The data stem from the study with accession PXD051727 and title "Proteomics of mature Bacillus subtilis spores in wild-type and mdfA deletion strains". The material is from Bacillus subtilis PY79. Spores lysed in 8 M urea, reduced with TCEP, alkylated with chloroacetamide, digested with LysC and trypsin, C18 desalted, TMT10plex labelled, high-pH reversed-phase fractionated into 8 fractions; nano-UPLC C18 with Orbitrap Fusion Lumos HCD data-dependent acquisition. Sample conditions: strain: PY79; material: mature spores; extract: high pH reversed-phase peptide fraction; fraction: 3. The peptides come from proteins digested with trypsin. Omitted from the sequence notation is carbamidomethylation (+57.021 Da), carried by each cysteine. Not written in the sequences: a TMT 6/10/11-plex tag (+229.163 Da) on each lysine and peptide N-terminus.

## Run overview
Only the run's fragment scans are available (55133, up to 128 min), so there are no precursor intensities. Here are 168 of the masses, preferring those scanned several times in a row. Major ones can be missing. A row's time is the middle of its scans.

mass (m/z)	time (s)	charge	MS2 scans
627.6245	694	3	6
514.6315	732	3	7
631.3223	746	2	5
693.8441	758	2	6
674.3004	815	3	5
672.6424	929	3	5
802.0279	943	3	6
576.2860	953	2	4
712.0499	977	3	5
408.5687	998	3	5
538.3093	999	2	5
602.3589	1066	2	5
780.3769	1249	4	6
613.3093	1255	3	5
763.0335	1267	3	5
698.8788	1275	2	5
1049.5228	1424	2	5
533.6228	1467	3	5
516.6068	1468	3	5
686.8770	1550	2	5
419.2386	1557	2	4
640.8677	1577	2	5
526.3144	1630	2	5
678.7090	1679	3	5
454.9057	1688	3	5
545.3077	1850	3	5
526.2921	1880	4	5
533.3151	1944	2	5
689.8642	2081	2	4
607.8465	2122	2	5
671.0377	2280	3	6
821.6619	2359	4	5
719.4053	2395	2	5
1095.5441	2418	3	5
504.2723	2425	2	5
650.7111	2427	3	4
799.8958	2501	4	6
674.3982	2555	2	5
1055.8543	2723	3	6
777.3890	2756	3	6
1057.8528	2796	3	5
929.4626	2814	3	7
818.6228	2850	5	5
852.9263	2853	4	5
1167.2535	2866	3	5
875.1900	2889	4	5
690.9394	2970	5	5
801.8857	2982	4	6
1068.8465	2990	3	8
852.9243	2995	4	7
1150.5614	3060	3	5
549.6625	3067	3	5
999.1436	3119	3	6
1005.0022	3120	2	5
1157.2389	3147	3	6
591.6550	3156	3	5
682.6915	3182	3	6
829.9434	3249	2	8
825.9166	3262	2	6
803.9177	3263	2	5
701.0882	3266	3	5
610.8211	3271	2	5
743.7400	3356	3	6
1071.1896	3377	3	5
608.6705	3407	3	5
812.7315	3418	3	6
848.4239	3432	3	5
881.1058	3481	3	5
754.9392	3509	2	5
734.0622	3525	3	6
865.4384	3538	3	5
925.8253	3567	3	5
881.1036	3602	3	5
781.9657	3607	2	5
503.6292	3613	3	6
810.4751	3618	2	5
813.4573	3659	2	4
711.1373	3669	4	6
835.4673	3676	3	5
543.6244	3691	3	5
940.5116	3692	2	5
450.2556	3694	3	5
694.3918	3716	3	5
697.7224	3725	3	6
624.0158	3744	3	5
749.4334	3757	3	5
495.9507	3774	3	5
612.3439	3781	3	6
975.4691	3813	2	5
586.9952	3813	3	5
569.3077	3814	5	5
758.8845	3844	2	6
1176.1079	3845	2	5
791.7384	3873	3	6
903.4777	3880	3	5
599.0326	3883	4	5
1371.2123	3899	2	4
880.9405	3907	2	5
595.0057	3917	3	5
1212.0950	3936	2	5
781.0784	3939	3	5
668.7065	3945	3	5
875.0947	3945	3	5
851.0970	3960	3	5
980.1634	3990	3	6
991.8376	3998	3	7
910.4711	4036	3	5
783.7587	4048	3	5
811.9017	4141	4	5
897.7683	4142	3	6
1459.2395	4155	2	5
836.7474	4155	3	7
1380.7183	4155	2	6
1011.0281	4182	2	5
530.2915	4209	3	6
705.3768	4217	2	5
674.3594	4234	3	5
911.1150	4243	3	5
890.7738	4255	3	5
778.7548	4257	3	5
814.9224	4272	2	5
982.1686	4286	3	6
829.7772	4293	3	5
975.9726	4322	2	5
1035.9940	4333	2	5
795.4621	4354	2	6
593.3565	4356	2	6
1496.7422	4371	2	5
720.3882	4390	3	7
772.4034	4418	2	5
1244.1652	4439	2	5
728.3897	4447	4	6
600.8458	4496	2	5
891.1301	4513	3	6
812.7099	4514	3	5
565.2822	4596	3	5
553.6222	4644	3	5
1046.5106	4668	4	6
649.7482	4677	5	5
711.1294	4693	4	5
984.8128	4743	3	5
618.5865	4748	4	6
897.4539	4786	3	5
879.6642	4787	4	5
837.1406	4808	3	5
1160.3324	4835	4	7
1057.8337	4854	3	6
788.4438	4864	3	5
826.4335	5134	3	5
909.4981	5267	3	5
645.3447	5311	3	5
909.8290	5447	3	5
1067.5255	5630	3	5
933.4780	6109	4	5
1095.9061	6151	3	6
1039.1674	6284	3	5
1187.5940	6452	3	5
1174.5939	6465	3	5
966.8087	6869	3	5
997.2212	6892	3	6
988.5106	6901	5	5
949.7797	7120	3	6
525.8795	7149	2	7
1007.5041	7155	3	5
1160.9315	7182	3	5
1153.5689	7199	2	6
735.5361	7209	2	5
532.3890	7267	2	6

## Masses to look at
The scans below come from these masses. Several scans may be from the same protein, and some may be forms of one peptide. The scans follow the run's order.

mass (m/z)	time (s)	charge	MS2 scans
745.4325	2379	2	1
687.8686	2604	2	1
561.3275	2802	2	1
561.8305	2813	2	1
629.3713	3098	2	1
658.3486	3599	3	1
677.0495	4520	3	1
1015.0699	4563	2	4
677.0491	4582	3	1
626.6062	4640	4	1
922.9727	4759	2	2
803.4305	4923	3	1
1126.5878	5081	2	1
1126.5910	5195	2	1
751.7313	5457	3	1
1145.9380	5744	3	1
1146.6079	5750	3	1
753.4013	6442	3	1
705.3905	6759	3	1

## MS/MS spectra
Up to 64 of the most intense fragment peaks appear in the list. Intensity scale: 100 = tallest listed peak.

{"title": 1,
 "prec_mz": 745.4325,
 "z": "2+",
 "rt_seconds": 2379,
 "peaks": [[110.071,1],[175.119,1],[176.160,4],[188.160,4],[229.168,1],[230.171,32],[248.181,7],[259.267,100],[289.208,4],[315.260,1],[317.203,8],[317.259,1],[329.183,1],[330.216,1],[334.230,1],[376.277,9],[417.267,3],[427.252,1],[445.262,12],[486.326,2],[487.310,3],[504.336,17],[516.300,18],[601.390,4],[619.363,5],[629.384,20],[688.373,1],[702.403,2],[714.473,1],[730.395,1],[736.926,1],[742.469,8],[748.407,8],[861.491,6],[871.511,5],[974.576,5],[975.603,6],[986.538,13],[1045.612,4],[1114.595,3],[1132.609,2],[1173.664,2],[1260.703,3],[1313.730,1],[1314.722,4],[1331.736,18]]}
Proposed peptide: SQALIEN(+0.98)QK, probability 0.99
From: Spore coat protein W (cotW, Q08310)
What each peak is: 376.277 is y1, 504.336 is y2, 619.363 is y3, 748.407 is y4, 861.491 is y5, 974.576 is y6, 1045.612 is y7, 1173.664 is y8, 317.203 is b1, 445.262 is b2, 516.300 is b3, 629.384 is b4, 742.469 is b5, 871.511 is b6, 986.538 is b7, 1114.595 is b8, 486.326 is y2-H2O, 487.310 is y2-NH3, 730.395 is y4-H2O, 427.252 is b2-H2O, 289.208 is a1, 417.267 is a2, 601.390 is a4, 714.473 is a5, 736.926 is precursor-NH3(2+), 230.171 is whole tag

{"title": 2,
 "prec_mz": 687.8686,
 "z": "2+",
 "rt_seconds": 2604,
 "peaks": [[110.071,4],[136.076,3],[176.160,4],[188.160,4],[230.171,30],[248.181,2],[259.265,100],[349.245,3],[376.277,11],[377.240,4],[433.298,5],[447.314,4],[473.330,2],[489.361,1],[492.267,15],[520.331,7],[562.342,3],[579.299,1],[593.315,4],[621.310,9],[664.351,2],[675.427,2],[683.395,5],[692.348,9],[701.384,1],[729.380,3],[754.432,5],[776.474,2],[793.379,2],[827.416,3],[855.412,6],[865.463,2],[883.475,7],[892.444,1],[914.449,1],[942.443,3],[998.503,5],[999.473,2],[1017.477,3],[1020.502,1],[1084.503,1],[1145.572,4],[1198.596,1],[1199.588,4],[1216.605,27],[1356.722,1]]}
Proposed peptide: FDEAYSGK, probability 0.99
From: Agmatinase (speB, P70999)
What each peak is: 376.277 is y1, 433.298 is y2, 520.331 is y3, 683.395 is y4, 754.432 is y5, 883.475 is y6, 998.503 is y7, 377.240 is b1, 492.267 is b2, 621.310 is b3, 692.348 is b4, 855.412 is b5, 942.443 is b6, 999.473 is b7, 865.463 is y6-H2O, 349.245 is a1, 593.315 is a3, 664.351 is a4, 827.416 is a5, 914.449 is a6, 136.076 is Y immonium, 230.171 is whole tag

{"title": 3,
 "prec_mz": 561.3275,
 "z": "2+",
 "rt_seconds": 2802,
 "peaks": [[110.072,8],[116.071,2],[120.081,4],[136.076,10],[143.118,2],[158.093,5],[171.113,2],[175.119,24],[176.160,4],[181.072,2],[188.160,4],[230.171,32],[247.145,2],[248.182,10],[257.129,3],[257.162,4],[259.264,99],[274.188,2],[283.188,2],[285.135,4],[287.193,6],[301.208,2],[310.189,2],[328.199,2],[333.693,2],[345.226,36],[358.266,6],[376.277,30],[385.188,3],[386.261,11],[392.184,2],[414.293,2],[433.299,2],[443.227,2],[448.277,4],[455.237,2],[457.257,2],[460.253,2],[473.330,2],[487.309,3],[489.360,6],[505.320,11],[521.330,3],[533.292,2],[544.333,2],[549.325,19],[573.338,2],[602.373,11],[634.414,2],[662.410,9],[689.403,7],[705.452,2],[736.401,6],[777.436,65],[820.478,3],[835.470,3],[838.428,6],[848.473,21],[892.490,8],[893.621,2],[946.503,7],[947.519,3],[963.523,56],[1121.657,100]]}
Proposed peptide: GVYLDAVR, probability 0.99
From: Cephalosporin-C deacetylase (cah, P94388)
What each peak is: 175.119 is y1, 274.188 is y2, 345.226 is y3, 460.253 is y4, 573.338 is y5, 736.401 is y6, 835.470 is y7, 287.193 is b1, 386.261 is b2, 549.325 is b3, 662.410 is b4, 777.436 is b5, 848.473 is b6, 158.093 is y1-NH3, 257.162 is y2-NH3, 328.199 is y3-NH3, 443.227 is y4-NH3, 358.266 is a2, 521.330 is a3, 634.414 is a4, 820.478 is a6, 1121.657 is precursor, 392.184 is int. YLD, 136.076 is Y immonium, 230.171 is whole tag

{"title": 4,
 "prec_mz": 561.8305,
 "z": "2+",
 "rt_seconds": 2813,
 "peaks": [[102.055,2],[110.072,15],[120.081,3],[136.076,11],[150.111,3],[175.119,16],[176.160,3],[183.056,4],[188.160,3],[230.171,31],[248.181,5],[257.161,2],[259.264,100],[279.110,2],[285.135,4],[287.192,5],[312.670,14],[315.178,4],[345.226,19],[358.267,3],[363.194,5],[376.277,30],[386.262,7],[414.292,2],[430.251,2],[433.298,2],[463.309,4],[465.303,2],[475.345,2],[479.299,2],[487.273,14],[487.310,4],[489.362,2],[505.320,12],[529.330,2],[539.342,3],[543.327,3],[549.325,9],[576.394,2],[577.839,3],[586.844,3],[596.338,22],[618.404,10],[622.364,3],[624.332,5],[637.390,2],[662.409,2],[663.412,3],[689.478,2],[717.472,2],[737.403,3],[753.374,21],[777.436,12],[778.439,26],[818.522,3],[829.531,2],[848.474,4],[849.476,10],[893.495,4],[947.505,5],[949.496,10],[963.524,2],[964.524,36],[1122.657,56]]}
Proposed peptide: GVYLDAVR selected as M+1, probability 0.85
From: Cephalosporin-C deacetylase (cah, P94388)
What each peak is: 175.119 is y1, 345.226 is y3, 287.192 is b1, 386.262 is b2, 549.325 is b3, 662.409 is b4, 777.436 is b5, 848.474 is b6, 257.161 is y2-NH3, 358.267 is a2, 136.076 is Y immonium, 230.171 is whole tag, 663.412 is b4 M+1, 778.439 is b5 M+1, 849.476 is b6 M+1

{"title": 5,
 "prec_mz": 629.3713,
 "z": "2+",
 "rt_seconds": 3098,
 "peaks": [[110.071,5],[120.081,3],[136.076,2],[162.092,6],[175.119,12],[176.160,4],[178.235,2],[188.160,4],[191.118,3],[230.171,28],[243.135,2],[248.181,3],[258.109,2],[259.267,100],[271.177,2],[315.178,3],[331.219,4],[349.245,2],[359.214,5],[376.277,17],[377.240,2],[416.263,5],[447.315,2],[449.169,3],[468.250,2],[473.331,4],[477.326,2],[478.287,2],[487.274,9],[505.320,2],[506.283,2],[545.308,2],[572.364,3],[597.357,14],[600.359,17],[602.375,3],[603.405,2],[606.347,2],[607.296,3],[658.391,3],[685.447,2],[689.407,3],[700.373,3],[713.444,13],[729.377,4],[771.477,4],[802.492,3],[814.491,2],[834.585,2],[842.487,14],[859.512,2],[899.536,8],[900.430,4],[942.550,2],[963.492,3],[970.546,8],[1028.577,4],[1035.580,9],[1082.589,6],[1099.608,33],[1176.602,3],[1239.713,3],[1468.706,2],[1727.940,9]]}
Proposed peptide: EQLIEQIR, probability 0.99
From: Spore coat protein W (cotW, Q08310)
What each peak is: 175.119 is y1, 416.263 is y3, 545.308 is y4, 658.391 is y5, 771.477 is y6, 899.536 is y7, 359.214 is b1, 487.274 is b2, 600.359 is b3, 713.444 is b4, 842.487 is b5, 970.546 is b6, 271.177 is y2-NH3, 377.240 is y6-H2O(2+), 331.219 is a1, 572.364 is a3, 685.447 is a4, 814.491 is a5, 942.550 is a6, 230.171 is whole tag

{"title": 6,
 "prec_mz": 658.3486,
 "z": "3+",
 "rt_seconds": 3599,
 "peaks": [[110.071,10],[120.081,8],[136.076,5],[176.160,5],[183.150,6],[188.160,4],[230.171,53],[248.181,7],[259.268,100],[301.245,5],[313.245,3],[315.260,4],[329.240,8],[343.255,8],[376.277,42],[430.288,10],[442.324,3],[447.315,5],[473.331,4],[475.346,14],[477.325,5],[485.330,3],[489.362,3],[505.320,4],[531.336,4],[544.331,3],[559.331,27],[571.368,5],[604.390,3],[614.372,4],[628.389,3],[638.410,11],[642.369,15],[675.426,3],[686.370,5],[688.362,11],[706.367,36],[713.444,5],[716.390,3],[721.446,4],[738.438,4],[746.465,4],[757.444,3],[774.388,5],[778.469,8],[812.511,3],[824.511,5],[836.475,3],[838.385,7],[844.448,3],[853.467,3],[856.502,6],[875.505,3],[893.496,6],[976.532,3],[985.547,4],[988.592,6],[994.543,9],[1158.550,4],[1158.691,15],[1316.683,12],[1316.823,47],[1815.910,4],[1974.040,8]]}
Proposed peptide: LSEM(+15.99)PLTNGM(+15.99)YVK, probability 0.90
From: Uncharacterized protein YpmS (ypmS, P54179)
What each peak is: 376.277 is y1, 475.346 is y2, 638.410 is y3, 343.255 is b1, 430.288 is b2, 559.331 is b3, 706.367 is b4, 721.446 is y4-CH4SO, 778.469 is y5-CH4SO, 642.369 is b4-CH4SO, 688.362 is b4-H2O, 315.260 is a1, 531.336 is a3, 136.076 is Y immonium, 230.171 is whole tag

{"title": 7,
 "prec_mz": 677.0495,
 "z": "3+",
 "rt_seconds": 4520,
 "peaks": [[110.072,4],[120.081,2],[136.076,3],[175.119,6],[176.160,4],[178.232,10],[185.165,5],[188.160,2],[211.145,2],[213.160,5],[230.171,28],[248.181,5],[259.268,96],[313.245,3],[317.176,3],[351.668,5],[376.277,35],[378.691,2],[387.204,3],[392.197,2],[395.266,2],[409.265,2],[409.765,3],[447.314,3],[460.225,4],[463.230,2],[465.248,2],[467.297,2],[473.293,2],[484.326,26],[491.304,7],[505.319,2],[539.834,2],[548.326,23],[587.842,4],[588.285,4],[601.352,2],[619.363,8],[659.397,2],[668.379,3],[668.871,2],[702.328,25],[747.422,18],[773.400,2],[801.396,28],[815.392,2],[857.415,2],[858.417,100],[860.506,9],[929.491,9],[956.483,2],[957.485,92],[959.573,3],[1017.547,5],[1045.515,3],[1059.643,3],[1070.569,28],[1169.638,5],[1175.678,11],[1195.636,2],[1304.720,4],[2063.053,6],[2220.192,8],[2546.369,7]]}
Proposed peptide: DDQNVGVIVLAGAGDK, probability 0.99
From: 1,4-dihydroxy-2-naphthoyl-CoA synthase (menB, P23966)
What each peak is: 376.277 is y1, 491.304 is y2, 548.326 is y3, 619.363 is y4, 747.422 is y6, 860.506 is y7, 959.573 is y8, 460.225 is b2, 588.285 is b3, 702.328 is b4, 801.396 is b5, 858.417 is b6, 957.485 is b7, 1070.569 is b8, 1169.638 is b9, 473.293 is y2-H2O, 601.352 is y4-H2O, 773.400 is a5, 929.491 is a7, 185.165 is int. VI-CO, 213.160 is int. VI, 230.171 is whole tag

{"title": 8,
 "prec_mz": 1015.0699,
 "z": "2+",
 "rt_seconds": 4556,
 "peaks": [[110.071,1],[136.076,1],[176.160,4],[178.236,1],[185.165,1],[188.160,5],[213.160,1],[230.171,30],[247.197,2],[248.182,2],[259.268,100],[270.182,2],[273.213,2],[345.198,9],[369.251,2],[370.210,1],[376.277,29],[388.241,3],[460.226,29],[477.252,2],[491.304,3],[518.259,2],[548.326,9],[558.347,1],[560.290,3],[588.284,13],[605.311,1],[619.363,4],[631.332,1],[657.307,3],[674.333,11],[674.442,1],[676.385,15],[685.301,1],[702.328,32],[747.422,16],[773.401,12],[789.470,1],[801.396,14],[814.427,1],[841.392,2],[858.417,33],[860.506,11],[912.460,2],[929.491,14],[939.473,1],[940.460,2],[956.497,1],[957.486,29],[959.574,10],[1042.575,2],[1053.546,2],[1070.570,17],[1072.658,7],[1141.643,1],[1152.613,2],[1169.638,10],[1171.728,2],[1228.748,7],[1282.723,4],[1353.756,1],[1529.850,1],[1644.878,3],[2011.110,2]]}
Same neutral mass as scan 7, in a different charge state. Shared peaks include scan 7's b9, y1, y2, y3, y4, y6, y7 and y8.
Proposed peptide: DDQNVGVIVLAGAGDK, probability 0.99
From: 1,4-dihydroxy-2-naphthoyl-CoA synthase (menB, P23966)
What each peak is: 376.277 is y1, 491.304 is y2, 548.326 is y3, 619.363 is y4, 676.385 is y5, 747.422 is y6, 860.506 is y7, 959.574 is y8, 1072.658 is y9, 1171.728 is y10, 1228.748 is y11, 345.198 is b1, 460.226 is b2, 588.284 is b3, 702.328 is b4, 801.396 is b5, 858.417 is b6, 957.486 is b7, 1070.570 is b8, 1169.638 is b9, 1282.723 is b10, 1353.756 is b11, 685.301 is b4-NH3, 841.392 is b6-NH3, 939.473 is b7-H2O, 940.460 is b7-NH3, 1053.546 is b8-NH3, 1152.613 is b9-NH3, 560.290 is a3, 674.333 is a4, 773.401 is a5, 929.491 is a7, 1042.575 is a8, 1141.643 is a9, 185.165 is int. VI-CO, 213.160 is int. VI, 270.182 is int. GVI, 369.251 is int. VGVI, 370.210 is int. NVGV, 230.171 is whole tag

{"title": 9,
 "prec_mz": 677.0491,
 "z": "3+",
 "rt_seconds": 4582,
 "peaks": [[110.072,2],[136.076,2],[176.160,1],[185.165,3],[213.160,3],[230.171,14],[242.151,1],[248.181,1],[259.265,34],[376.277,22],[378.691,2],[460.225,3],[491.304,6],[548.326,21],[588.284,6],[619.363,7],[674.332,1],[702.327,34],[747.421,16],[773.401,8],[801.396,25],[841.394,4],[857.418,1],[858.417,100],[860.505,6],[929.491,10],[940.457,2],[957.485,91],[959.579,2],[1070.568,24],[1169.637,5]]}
Same neutral mass as scan 8, at another charge and at about the same time. Shared peaks include scan 8's b9, y1, y2, y3, y4, y6, y7 and y8.
Proposed peptide: DDQNVGVIVLAGAGDK, probability 0.99
From: 1,4-dihydroxy-2-naphthoyl-CoA synthase (menB, P23966)
What each peak is: 376.277 is y1, 491.304 is y2, 548.326 is y3, 619.363 is y4, 747.421 is y6, 860.505 is y7, 959.579 is y8, 460.225 is b2, 588.284 is b3, 702.327 is b4, 801.396 is b5, 858.417 is b6, 957.485 is b7, 1070.568 is b8, 1169.637 is b9, 841.394 is b6-NH3, 940.457 is b7-NH3, 674.332 is a4, 773.401 is a5, 929.491 is a7, 185.165 is int. VI-CO, 213.160 is int. VI, 242.151 is int. LAG, 230.171 is whole tag

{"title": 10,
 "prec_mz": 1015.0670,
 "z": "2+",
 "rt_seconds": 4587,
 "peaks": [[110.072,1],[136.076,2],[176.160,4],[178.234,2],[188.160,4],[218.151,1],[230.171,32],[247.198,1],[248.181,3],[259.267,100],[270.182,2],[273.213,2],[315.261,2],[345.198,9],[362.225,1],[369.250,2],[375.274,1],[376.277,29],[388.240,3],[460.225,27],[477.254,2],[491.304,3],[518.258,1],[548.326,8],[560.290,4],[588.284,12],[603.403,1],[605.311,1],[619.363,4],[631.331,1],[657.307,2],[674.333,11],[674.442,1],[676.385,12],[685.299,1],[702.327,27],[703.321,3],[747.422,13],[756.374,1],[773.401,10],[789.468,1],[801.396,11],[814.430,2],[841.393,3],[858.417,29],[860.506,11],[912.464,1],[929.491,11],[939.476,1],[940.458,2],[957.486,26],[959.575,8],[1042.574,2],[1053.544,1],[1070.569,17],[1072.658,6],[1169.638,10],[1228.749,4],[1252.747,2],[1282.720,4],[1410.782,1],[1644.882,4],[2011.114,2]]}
The same precursor as scan 8. Recurring here: scan 8's y3, y4, y5, y6, y7, y8, y9 and y11.
Proposed peptide: DDQNVGVIVLAGAGDK, probability 0.99
From: 1,4-dihydroxy-2-naphthoyl-CoA synthase (menB, P23966)
What each peak is: 376.277 is y1, 491.304 is y2, 548.326 is y3, 619.363 is y4, 676.385 is y5, 747.422 is y6, 860.506 is y7, 959.575 is y8, 1072.658 is y9, 1228.749 is y11, 345.198 is b1, 460.225 is b2, 588.284 is b3, 702.327 is b4, 801.396 is b5, 858.417 is b6, 957.486 is b7, 1070.569 is b8, 1169.638 is b9, 1282.720 is b10, 1410.782 is b12, 685.299 is b4-NH3, 841.393 is b6-NH3, 939.476 is b7-H2O, 940.458 is b7-NH3, 1053.544 is b8-NH3, 560.290 is a3, 674.333 is a4, 773.401 is a5, 929.491 is a7, 1042.574 is a8, 270.182 is int. GVI, 369.250 is int. VGVI, 230.171 is whole tag

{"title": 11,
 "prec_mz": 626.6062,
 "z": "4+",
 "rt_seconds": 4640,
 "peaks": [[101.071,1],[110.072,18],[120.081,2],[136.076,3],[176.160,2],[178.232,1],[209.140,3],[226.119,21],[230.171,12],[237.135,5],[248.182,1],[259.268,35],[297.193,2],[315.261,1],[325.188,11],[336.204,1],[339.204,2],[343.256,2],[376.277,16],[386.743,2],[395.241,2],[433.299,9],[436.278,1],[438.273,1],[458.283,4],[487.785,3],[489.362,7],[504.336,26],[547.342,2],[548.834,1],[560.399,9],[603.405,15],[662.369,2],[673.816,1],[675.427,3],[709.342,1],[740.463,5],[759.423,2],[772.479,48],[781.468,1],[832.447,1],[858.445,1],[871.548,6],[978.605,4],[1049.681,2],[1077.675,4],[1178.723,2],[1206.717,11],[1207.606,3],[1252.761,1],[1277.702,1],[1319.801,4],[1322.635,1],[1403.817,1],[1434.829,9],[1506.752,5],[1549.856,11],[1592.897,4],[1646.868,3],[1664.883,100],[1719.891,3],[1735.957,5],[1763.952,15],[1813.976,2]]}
Proposed peptide: LDYKVEIDDDVHVAGK, probability 0.99
From: Uncharacterized protein YpmS (ypmS, P54179)
What each peak is: 376.277 is y1, 433.299 is y2, 504.336 is y3, 603.405 is y4, 740.463 is y5, 343.256 is b1, 458.283 is b2, 978.605 is b4, 1077.675 is b5, 1206.717 is b6, 1319.801 is b7, 1434.829 is b8, 1549.856 is b9, 1664.883 is b10, 1763.952 is b11, 1646.868 is b10-H2O, 315.261 is a1, 1049.681 is a5, 1178.723 is a6, 1735.957 is a11, 209.140 is int. VH-CO, 237.135 is int. VH, 336.204 is int. VHV, 110.072 is H immonium, 136.076 is Y immonium, 230.171 is whole tag

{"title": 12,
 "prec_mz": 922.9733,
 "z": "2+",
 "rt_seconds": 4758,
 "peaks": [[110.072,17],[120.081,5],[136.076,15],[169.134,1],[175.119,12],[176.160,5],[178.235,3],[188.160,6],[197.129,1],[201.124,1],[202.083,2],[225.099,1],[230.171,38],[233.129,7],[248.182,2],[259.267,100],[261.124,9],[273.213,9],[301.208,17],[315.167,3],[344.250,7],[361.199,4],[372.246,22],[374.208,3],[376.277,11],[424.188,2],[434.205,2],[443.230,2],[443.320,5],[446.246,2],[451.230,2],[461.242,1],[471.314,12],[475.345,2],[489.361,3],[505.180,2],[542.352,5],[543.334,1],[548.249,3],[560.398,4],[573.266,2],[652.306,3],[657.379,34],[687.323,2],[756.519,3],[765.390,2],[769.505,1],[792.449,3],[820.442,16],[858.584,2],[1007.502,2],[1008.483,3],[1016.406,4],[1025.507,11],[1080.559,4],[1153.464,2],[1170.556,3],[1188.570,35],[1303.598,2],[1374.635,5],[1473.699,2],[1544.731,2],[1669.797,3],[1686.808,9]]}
Proposed peptide: AAVADYPYLSNFER, probability 0.99
From: Cephalosporin-C deacetylase (cah, P94388)
What each peak is: 175.119 is y1, 451.230 is y3, 652.306 is y5, 765.390 is y6, 1025.507 is y8, 1188.570 is y9, 1303.598 is y10, 1374.635 is y11, 1473.699 is y12, 1544.731 is y13, 301.208 is b1, 372.246 is b2, 471.314 is b3, 542.352 is b4, 657.379 is b5, 820.442 is b6, 1080.559 is b8, 434.205 is y3-NH3, 548.249 is y4-NH3, 1007.502 is y8-H2O, 1008.483 is y8-NH3, 1170.556 is y9-H2O, 273.213 is a1, 344.250 is a2, 443.320 is a3, 792.449 is a6, 201.124 is int. LS, 202.083 is int. SN, 233.129 is int. YP-CO, 261.124 is int. YP, 315.167 is int. LSN, 374.208 is int. PYL, 424.188 is int. YPY, 461.242 is int. PYLS, 120.081 is F immonium, 136.076 is Y immonium, 230.171 is whole tag

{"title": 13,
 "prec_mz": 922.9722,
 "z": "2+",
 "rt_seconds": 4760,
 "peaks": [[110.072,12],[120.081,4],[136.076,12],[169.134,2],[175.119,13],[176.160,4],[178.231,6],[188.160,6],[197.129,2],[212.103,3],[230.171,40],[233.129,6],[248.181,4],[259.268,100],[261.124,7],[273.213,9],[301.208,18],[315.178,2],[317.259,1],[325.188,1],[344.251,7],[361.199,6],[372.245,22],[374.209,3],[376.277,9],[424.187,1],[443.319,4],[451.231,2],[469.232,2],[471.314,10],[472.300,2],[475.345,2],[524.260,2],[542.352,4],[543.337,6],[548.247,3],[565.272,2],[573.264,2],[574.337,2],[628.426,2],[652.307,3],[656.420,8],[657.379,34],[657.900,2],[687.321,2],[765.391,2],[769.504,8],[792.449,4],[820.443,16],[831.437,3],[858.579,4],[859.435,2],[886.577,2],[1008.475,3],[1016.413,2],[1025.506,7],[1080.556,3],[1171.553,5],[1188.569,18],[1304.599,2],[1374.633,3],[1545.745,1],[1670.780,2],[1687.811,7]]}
The same precursor as scan 12 and at about the same time. The peaks in common include scan 12's b8, y1, y3, y5, y6, y8, y9 and y11.
Proposed peptide: AAVADYPYLSNFER, probability 0.99
From: Cephalosporin-C deacetylase (cah, P94388)
What each peak is: 175.119 is y1, 451.231 is y3, 565.272 is y4, 652.307 is y5, 765.391 is y6, 1025.506 is y8, 1188.569 is y9, 1374.633 is y11, 301.208 is b1, 372.245 is b2, 471.314 is b3, 542.352 is b4, 657.379 is b5, 820.443 is b6, 1080.556 is b8, 548.247 is y4-NH3, 1008.475 is y8-NH3, 1171.553 is y9-NH3, 273.213 is a1, 344.251 is a2, 443.319 is a3, 792.449 is a6, 233.129 is int. YP-CO, 261.124 is int. YP, 374.209 is int. PYL, 424.187 is int. YPY, 120.081 is F immonium, 136.076 is Y immonium, 230.171 is whole tag

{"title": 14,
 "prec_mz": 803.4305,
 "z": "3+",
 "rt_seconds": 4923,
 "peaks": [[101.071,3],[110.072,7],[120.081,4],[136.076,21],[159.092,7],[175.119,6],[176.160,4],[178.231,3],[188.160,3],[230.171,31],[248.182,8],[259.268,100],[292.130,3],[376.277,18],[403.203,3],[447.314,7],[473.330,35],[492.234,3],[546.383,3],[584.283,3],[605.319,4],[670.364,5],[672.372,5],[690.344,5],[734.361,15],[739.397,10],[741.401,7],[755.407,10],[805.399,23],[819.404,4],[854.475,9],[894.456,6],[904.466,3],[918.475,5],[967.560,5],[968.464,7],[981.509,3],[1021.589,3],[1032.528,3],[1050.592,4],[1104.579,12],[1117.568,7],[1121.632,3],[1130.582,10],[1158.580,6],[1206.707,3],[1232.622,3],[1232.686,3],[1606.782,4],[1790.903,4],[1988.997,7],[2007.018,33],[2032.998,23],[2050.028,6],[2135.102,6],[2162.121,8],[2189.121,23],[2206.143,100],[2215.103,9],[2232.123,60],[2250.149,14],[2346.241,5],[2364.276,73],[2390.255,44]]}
Proposed peptide: not identified

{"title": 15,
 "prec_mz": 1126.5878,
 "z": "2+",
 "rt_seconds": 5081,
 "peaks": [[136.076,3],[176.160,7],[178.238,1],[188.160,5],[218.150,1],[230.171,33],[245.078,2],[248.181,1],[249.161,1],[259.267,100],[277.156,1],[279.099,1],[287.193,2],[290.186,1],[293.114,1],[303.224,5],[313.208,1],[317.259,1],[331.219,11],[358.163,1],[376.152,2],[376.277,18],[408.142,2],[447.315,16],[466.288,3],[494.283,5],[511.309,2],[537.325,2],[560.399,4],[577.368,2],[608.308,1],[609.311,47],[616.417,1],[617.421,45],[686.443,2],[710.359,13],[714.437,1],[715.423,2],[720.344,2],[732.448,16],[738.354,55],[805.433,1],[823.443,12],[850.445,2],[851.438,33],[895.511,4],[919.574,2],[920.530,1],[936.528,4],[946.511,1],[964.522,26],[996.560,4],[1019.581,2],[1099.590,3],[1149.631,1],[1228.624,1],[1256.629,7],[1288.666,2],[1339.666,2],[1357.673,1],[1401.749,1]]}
Proposed peptide: TYDEILYETYN(+0.98)GIAK, probability 0.99
From: 1,4-dihydroxy-2-naphthoyl-CoA synthase (menB, P23966)
What each peak is: 376.277 is y1, 447.315 is y2, 560.399 is y3, 617.421 is y4, 732.448 is y5, 895.511 is y6, 996.560 is y7, 1288.666 is y9, 1401.749 is y10, 331.219 is b1, 494.283 is b2, 609.311 is b3, 738.354 is b4, 851.438 is b5, 964.522 is b6, 1256.629 is b8, 1357.673 is b9, 715.423 is y5-NH3, 720.344 is b4-H2O, 946.511 is b6-H2O, 1339.666 is b9-H2O, 303.224 is a1, 466.288 is a2, 710.359 is a4, 823.443 is a5, 936.528 is a6, 245.078 is int. DE, 249.161 is int. LY-CO, 277.156 is int. LY, 279.099 is int. YD, 293.114 is int. YE, 358.163 is int. DEI, 408.142 is int. YDE, 136.076 is Y immonium, 230.171 is whole tag

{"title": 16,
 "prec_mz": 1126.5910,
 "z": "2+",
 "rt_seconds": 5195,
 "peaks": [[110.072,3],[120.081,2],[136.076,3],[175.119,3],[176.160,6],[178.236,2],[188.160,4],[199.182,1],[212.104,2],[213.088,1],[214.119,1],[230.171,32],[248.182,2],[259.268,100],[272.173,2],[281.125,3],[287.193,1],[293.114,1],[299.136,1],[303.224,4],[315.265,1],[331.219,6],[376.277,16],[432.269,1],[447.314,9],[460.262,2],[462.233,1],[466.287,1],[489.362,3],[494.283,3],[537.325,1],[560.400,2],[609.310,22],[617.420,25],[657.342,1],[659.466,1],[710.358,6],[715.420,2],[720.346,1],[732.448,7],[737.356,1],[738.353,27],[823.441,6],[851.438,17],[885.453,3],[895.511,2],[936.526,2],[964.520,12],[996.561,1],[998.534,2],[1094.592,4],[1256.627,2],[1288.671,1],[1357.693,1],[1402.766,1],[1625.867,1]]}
Same precursor as scan 15, but 2 min later. Shared peaks include scan 15's y1, y2, y3, y4, y5, y6, y7 and y9.
Proposed peptide: TYDEILYETYN(+0.98)GIAK, probability 0.99
From: 1,4-dihydroxy-2-naphthoyl-CoA synthase (menB, P23966)
What each peak is: 376.277 is y1, 447.314 is y2, 560.400 is y3, 617.420 is y4, 732.448 is y5, 895.511 is y6, 996.561 is y7, 1288.671 is y9, 331.219 is b1, 494.283 is b2, 609.310 is b3, 738.353 is b4, 851.438 is b5, 964.520 is b6, 1256.627 is b8, 715.420 is y5-NH3, 1625.867 is y12-H2O, 720.346 is b4-H2O, 303.224 is a1, 466.287 is a2, 710.358 is a4, 823.441 is a5, 936.526 is a6, 293.114 is int. YE, 136.076 is Y immonium, 230.171 is whole tag

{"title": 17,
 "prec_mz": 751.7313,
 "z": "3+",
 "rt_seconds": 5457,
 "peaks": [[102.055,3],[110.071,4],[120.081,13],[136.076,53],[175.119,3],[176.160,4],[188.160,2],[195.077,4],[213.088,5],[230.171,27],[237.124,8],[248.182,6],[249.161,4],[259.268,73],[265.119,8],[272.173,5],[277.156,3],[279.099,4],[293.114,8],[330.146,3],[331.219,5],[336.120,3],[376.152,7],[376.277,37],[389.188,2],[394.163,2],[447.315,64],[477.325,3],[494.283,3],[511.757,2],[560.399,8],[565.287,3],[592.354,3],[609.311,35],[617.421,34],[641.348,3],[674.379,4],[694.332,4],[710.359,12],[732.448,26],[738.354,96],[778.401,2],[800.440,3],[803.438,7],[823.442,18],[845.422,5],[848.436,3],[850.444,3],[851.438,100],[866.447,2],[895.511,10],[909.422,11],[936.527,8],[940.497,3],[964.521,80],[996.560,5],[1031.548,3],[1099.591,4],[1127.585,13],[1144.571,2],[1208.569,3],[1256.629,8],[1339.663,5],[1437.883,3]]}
Proposed peptide: TYDEILYETYN(+0.98)GIAK selected as M+1, probability 0.90
From: 1,4-dihydroxy-2-naphthoyl-CoA synthase (menB, P23966)
What each peak is: 376.277 is y1, 447.315 is y2, 560.399 is y3, 617.421 is y4, 732.448 is y5, 895.511 is y6, 996.560 is y7, 331.219 is b1, 494.283 is b2, 609.311 is b3, 738.354 is b4, 851.438 is b5, 964.521 is b6, 1127.585 is b7, 1256.629 is b8, 1339.663 is b9-H2O, 710.359 is a4, 823.442 is a5, 936.527 is a6, 1099.591 is a7, 237.124 is int. TY-CO, 249.161 is int. LY-CO, 265.119 is int. TY, 277.156 is int. LY, 279.099 is int. YD, 293.114 is int. YE, 336.120 is int. YN(+0.98)G, 376.152 is int. YET-H2O, 394.163 is int. YET, 102.055 is E immonium, 136.076 is Y immonium, 230.171 is whole tag

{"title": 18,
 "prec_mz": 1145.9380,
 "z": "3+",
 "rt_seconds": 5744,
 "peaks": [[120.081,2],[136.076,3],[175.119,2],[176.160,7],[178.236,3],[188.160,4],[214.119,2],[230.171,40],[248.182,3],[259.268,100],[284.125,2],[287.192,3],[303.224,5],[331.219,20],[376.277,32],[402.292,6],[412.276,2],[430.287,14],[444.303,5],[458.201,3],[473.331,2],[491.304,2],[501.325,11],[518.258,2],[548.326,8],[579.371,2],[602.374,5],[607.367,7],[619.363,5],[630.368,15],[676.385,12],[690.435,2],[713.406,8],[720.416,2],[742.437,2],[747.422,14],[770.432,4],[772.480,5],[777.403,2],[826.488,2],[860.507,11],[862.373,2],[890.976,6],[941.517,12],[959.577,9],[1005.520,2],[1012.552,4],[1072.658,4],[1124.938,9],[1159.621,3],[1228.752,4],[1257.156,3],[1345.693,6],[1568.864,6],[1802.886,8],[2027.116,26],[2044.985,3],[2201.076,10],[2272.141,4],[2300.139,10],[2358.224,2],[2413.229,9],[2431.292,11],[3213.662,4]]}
Relative to scan 7, this peptide measures about 1406.67 Da heavier. The peaks in common include scan 7's y1, y2, y3, y4, y6, y7 and y8.
Proposed peptide: TVAEM(+15.99)IDAFADARDDQNVGVIVLAGAGDK, probability 0.99
From: 1,4-dihydroxy-2-naphthoyl-CoA synthase (menB, P23966)
What each peak is: 376.277 is y1, 491.304 is y2, 548.326 is y3, 619.363 is y4, 676.385 is y5, 747.422 is y6, 860.507 is y7, 959.577 is y8, 1072.658 is y9, 1228.752 is y11, 2027.116 is y18, 2431.292 is y22, 331.219 is b1, 430.287 is b2, 501.325 is b3, 630.368 is b4, 777.403 is b5, 1005.520 is b7, 412.276 is b2-H2O, 713.406 is b5-CH4SO, 826.488 is b6-CH4SO, 941.517 is b7-CH4SO, 1012.552 is b8-CH4SO, 1159.621 is b9-CH4SO, 1345.693 is b11-CH4SO, 1802.886 is b15-CH4SO, 2044.985 is b17-CH4SO, 2201.076 is b19-CH4SO, 2300.139 is b20-CH4SO, 2413.229 is b21-CH4SO, 303.224 is a1, 402.292 is a2, 473.331 is a3, 602.374 is a4, 214.119 is int. NV, 458.201 is int. DARD, 120.081 is F immonium, 230.171 is whole tag

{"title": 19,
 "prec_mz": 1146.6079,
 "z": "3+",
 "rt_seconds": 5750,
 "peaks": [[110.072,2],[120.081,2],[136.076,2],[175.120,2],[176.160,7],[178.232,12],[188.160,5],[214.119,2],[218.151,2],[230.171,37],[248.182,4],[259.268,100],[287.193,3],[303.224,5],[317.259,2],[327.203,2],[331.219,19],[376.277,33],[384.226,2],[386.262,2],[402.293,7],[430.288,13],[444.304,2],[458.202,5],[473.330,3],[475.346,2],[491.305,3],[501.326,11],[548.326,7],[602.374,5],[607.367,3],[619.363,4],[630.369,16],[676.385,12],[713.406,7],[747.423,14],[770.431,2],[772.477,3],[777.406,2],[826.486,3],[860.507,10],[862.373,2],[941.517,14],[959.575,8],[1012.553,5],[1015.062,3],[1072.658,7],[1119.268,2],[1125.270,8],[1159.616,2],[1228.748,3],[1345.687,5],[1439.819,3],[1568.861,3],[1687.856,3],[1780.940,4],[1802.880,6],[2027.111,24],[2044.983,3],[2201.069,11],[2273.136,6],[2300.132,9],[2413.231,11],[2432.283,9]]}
Proposed peptide: TVAEM(+15.99)IDAFADARDDQNVGVIVLAGAGDK selected as M+2, probability 0.70 / TVAEM(+15.99)IDAFADARDDQN(+0.98)VGVIVLAGAGDK selected as M+1, probability 0.20 / TVAEM(+15.99)IDAFADARDDQ(+0.98)NVGVIVLAGAGDK selected as M+1, probability 0.05
From: 1,4-dihydroxy-2-naphthoyl-CoA synthase (menB, P23966)
What each peak is (top candidate): 376.277 is y1, 491.305 is y2, 548.326 is y3, 619.363 is y4, 676.385 is y5, 747.423 is y6, 860.507 is y7, 959.575 is y8, 1072.658 is y9, 1228.748 is y11, 2027.111 is y18, 331.219 is b1, 430.288 is b2, 501.326 is b3, 630.369 is b4, 777.406 is b5, 713.406 is b5-CH4SO, 826.486 is b6-CH4SO, 941.517 is b7-CH4SO, 1012.553 is b8-CH4SO, 1159.616 is b9-CH4SO, 1345.687 is b11-CH4SO, 1687.856 is b14-CH4SO, 1802.880 is b15-CH4SO, 2044.983 is b17-CH4SO, 2201.069 is b19-CH4SO, 2300.132 is b20-CH4SO, 2413.231 is b21-CH4SO, 303.224 is a1, 402.293 is a2, 473.330 is a3, 602.374 is a4, 214.119 is int. NV, 458.202 is int. DARD, 120.081 is F immonium, 230.171 is whole tag

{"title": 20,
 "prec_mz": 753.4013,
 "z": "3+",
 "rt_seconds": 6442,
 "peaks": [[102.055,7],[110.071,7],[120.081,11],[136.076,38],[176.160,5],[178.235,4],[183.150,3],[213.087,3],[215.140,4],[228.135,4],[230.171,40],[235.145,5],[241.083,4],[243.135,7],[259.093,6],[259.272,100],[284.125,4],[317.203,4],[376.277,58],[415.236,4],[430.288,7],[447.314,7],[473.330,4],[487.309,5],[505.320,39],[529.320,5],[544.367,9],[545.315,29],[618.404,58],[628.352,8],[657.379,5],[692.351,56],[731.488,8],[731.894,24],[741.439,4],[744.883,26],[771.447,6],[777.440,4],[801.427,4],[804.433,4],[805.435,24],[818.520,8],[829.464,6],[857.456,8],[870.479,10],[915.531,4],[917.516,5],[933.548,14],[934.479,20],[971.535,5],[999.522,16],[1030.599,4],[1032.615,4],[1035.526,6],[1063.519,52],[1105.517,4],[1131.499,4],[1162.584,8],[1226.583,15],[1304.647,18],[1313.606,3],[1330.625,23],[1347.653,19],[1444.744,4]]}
Proposed peptide: SLDM(+15.99)IEEYVDSILEK, probability 0.99
From: Agmatinase (speB, P70999)
What each peak is: 376.277 is y1, 505.320 is y2, 618.404 is y3, 731.488 is y4, 818.520 is y5, 933.548 is y6, 1032.615 is y7, 317.203 is b1, 430.288 is b2, 545.315 is b3, 692.351 is b4, 805.435 is b5, 934.479 is b6, 1063.519 is b7, 1226.583 is b8, 487.309 is y2-H2O, 915.531 is y6-H2O, 628.352 is b4-CH4SO, 741.439 is b5-CH4SO, 870.479 is b6-CH4SO, 999.522 is b7-CH4SO, 1162.584 is b8-CH4SO, 777.440 is a5, 1035.526 is a7, 215.140 is int. IE-CO, 241.083 is int. EE-H2O, 243.135 is int. IE, 259.093 is int. EE, 102.055 is E immonium, 136.076 is Y immonium, 230.171 is whole tag

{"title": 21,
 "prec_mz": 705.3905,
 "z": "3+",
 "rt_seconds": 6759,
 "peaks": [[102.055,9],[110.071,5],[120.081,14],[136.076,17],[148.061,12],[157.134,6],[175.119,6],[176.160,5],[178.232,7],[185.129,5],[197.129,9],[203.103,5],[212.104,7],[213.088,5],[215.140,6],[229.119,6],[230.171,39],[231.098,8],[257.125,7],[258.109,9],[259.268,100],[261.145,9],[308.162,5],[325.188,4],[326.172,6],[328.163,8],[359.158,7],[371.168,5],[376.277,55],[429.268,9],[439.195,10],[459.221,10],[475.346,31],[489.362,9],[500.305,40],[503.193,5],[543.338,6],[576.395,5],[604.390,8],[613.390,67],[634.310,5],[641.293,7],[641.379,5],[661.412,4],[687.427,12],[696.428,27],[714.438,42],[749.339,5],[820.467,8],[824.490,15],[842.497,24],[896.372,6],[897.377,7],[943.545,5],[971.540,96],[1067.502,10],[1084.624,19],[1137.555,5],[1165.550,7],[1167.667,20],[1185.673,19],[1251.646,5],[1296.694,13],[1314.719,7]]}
Proposed peptide: QAAITQEITEIVGGAAALE, probability 0.99
From: ATP synthase gamma chain (atpG, P37810)
What each peak is: 148.061 is y1, 261.145 is y2, 429.268 is b2, 500.305 is b3, 613.390 is b4, 714.438 is b5, 842.497 is b6, 971.540 is b7, 1084.624 is b8, 1185.673 is b9, 1314.719 is b10, 696.428 is b5-H2O, 824.490 is b6-H2O, 1167.667 is b9-H2O, 1296.694 is b10-H2O, 943.545 is a7, 157.134 is int. AI-CO, 185.129 is int. AI, 197.129 is int. IT-H2O, 203.103 is int. TE-CO, 213.088 is int. TE-H2O, 215.140 is int. IT, 231.098 is int. TE, 257.125 is int. GGAA, 258.109 is int. QE, 359.158 is int. TQE, 102.055 is E immonium, 230.171 is whole tag

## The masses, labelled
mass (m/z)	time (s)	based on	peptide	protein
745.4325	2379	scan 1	SQALIEN(+0.98)QK	cotW
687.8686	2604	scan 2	FDEAYSGK	speB
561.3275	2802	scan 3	GVYLDAVR	cah
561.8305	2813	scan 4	GVYLDAVR selected as M+1	cah
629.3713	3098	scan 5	EQLIEQIR	cotW
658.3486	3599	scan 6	LSEM(+15.99)PLTNGM(+15.99)YVK	ypmS
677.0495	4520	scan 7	DDQNVGVIVLAGAGDK	menB
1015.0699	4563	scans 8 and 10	DDQNVGVIVLAGAGDK	menB
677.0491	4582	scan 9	DDQNVGVIVLAGAGDK	menB
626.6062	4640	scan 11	LDYKVEIDDDVHVAGK	ypmS
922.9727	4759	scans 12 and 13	AAVADYPYLSNFER	cah
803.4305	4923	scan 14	unknown	-
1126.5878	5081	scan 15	TYDEILYETYN(+0.98)GIAK	menB
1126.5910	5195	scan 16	TYDEILYETYN(+0.98)GIAK	menB
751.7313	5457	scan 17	TYDEILYETYN(+0.98)GIAK selected as M+1	menB
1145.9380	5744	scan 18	TVAEM(+15.99)IDAFADARDDQNVGVIVLAGAGDK	menB
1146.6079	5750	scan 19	TVAEM(+15.99)IDAFADARDDQNVGVIVLAGAGDK selected as M+2 (uncertain)	menB
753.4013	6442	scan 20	SLDM(+15.99)IEEYVDSILEK	speB
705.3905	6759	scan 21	QAAITQEITEIVGGAAALE	atpG

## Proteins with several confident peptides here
- Scans 1 and 5: 2 peptides of Spore coat protein W (cotW, Q08310). These scans cover residues 61-69 and 90-97 of its 105 residues.
- Scans 2 and 20: 2 peptides of Agmatinase (speB, P70999). These scans cover residues 3-10 and 87-101 of its 290 residues.
- Scans 3, 4, 12 and 13: 2 peptides of Cephalosporin-C deacetylase (cah, P94388). These scans cover residues 152-159 and 199-212 of its 318 residues.
- Scans 6 and 11: 2 peptides of Uncharacterized protein YpmS (ypmS, P54179). These scans cover residues 70-85 and 155-167 of its 187 residues.
- Scans 7, 8, 9, 10, 15, 16, 17, 18 and 19: 3 peptides of 1,4-dihydroxy-2-naphthoyl-CoA synthase (menB, P23966). These scans cover residues 9-23 and 39-67 of its 271 residues.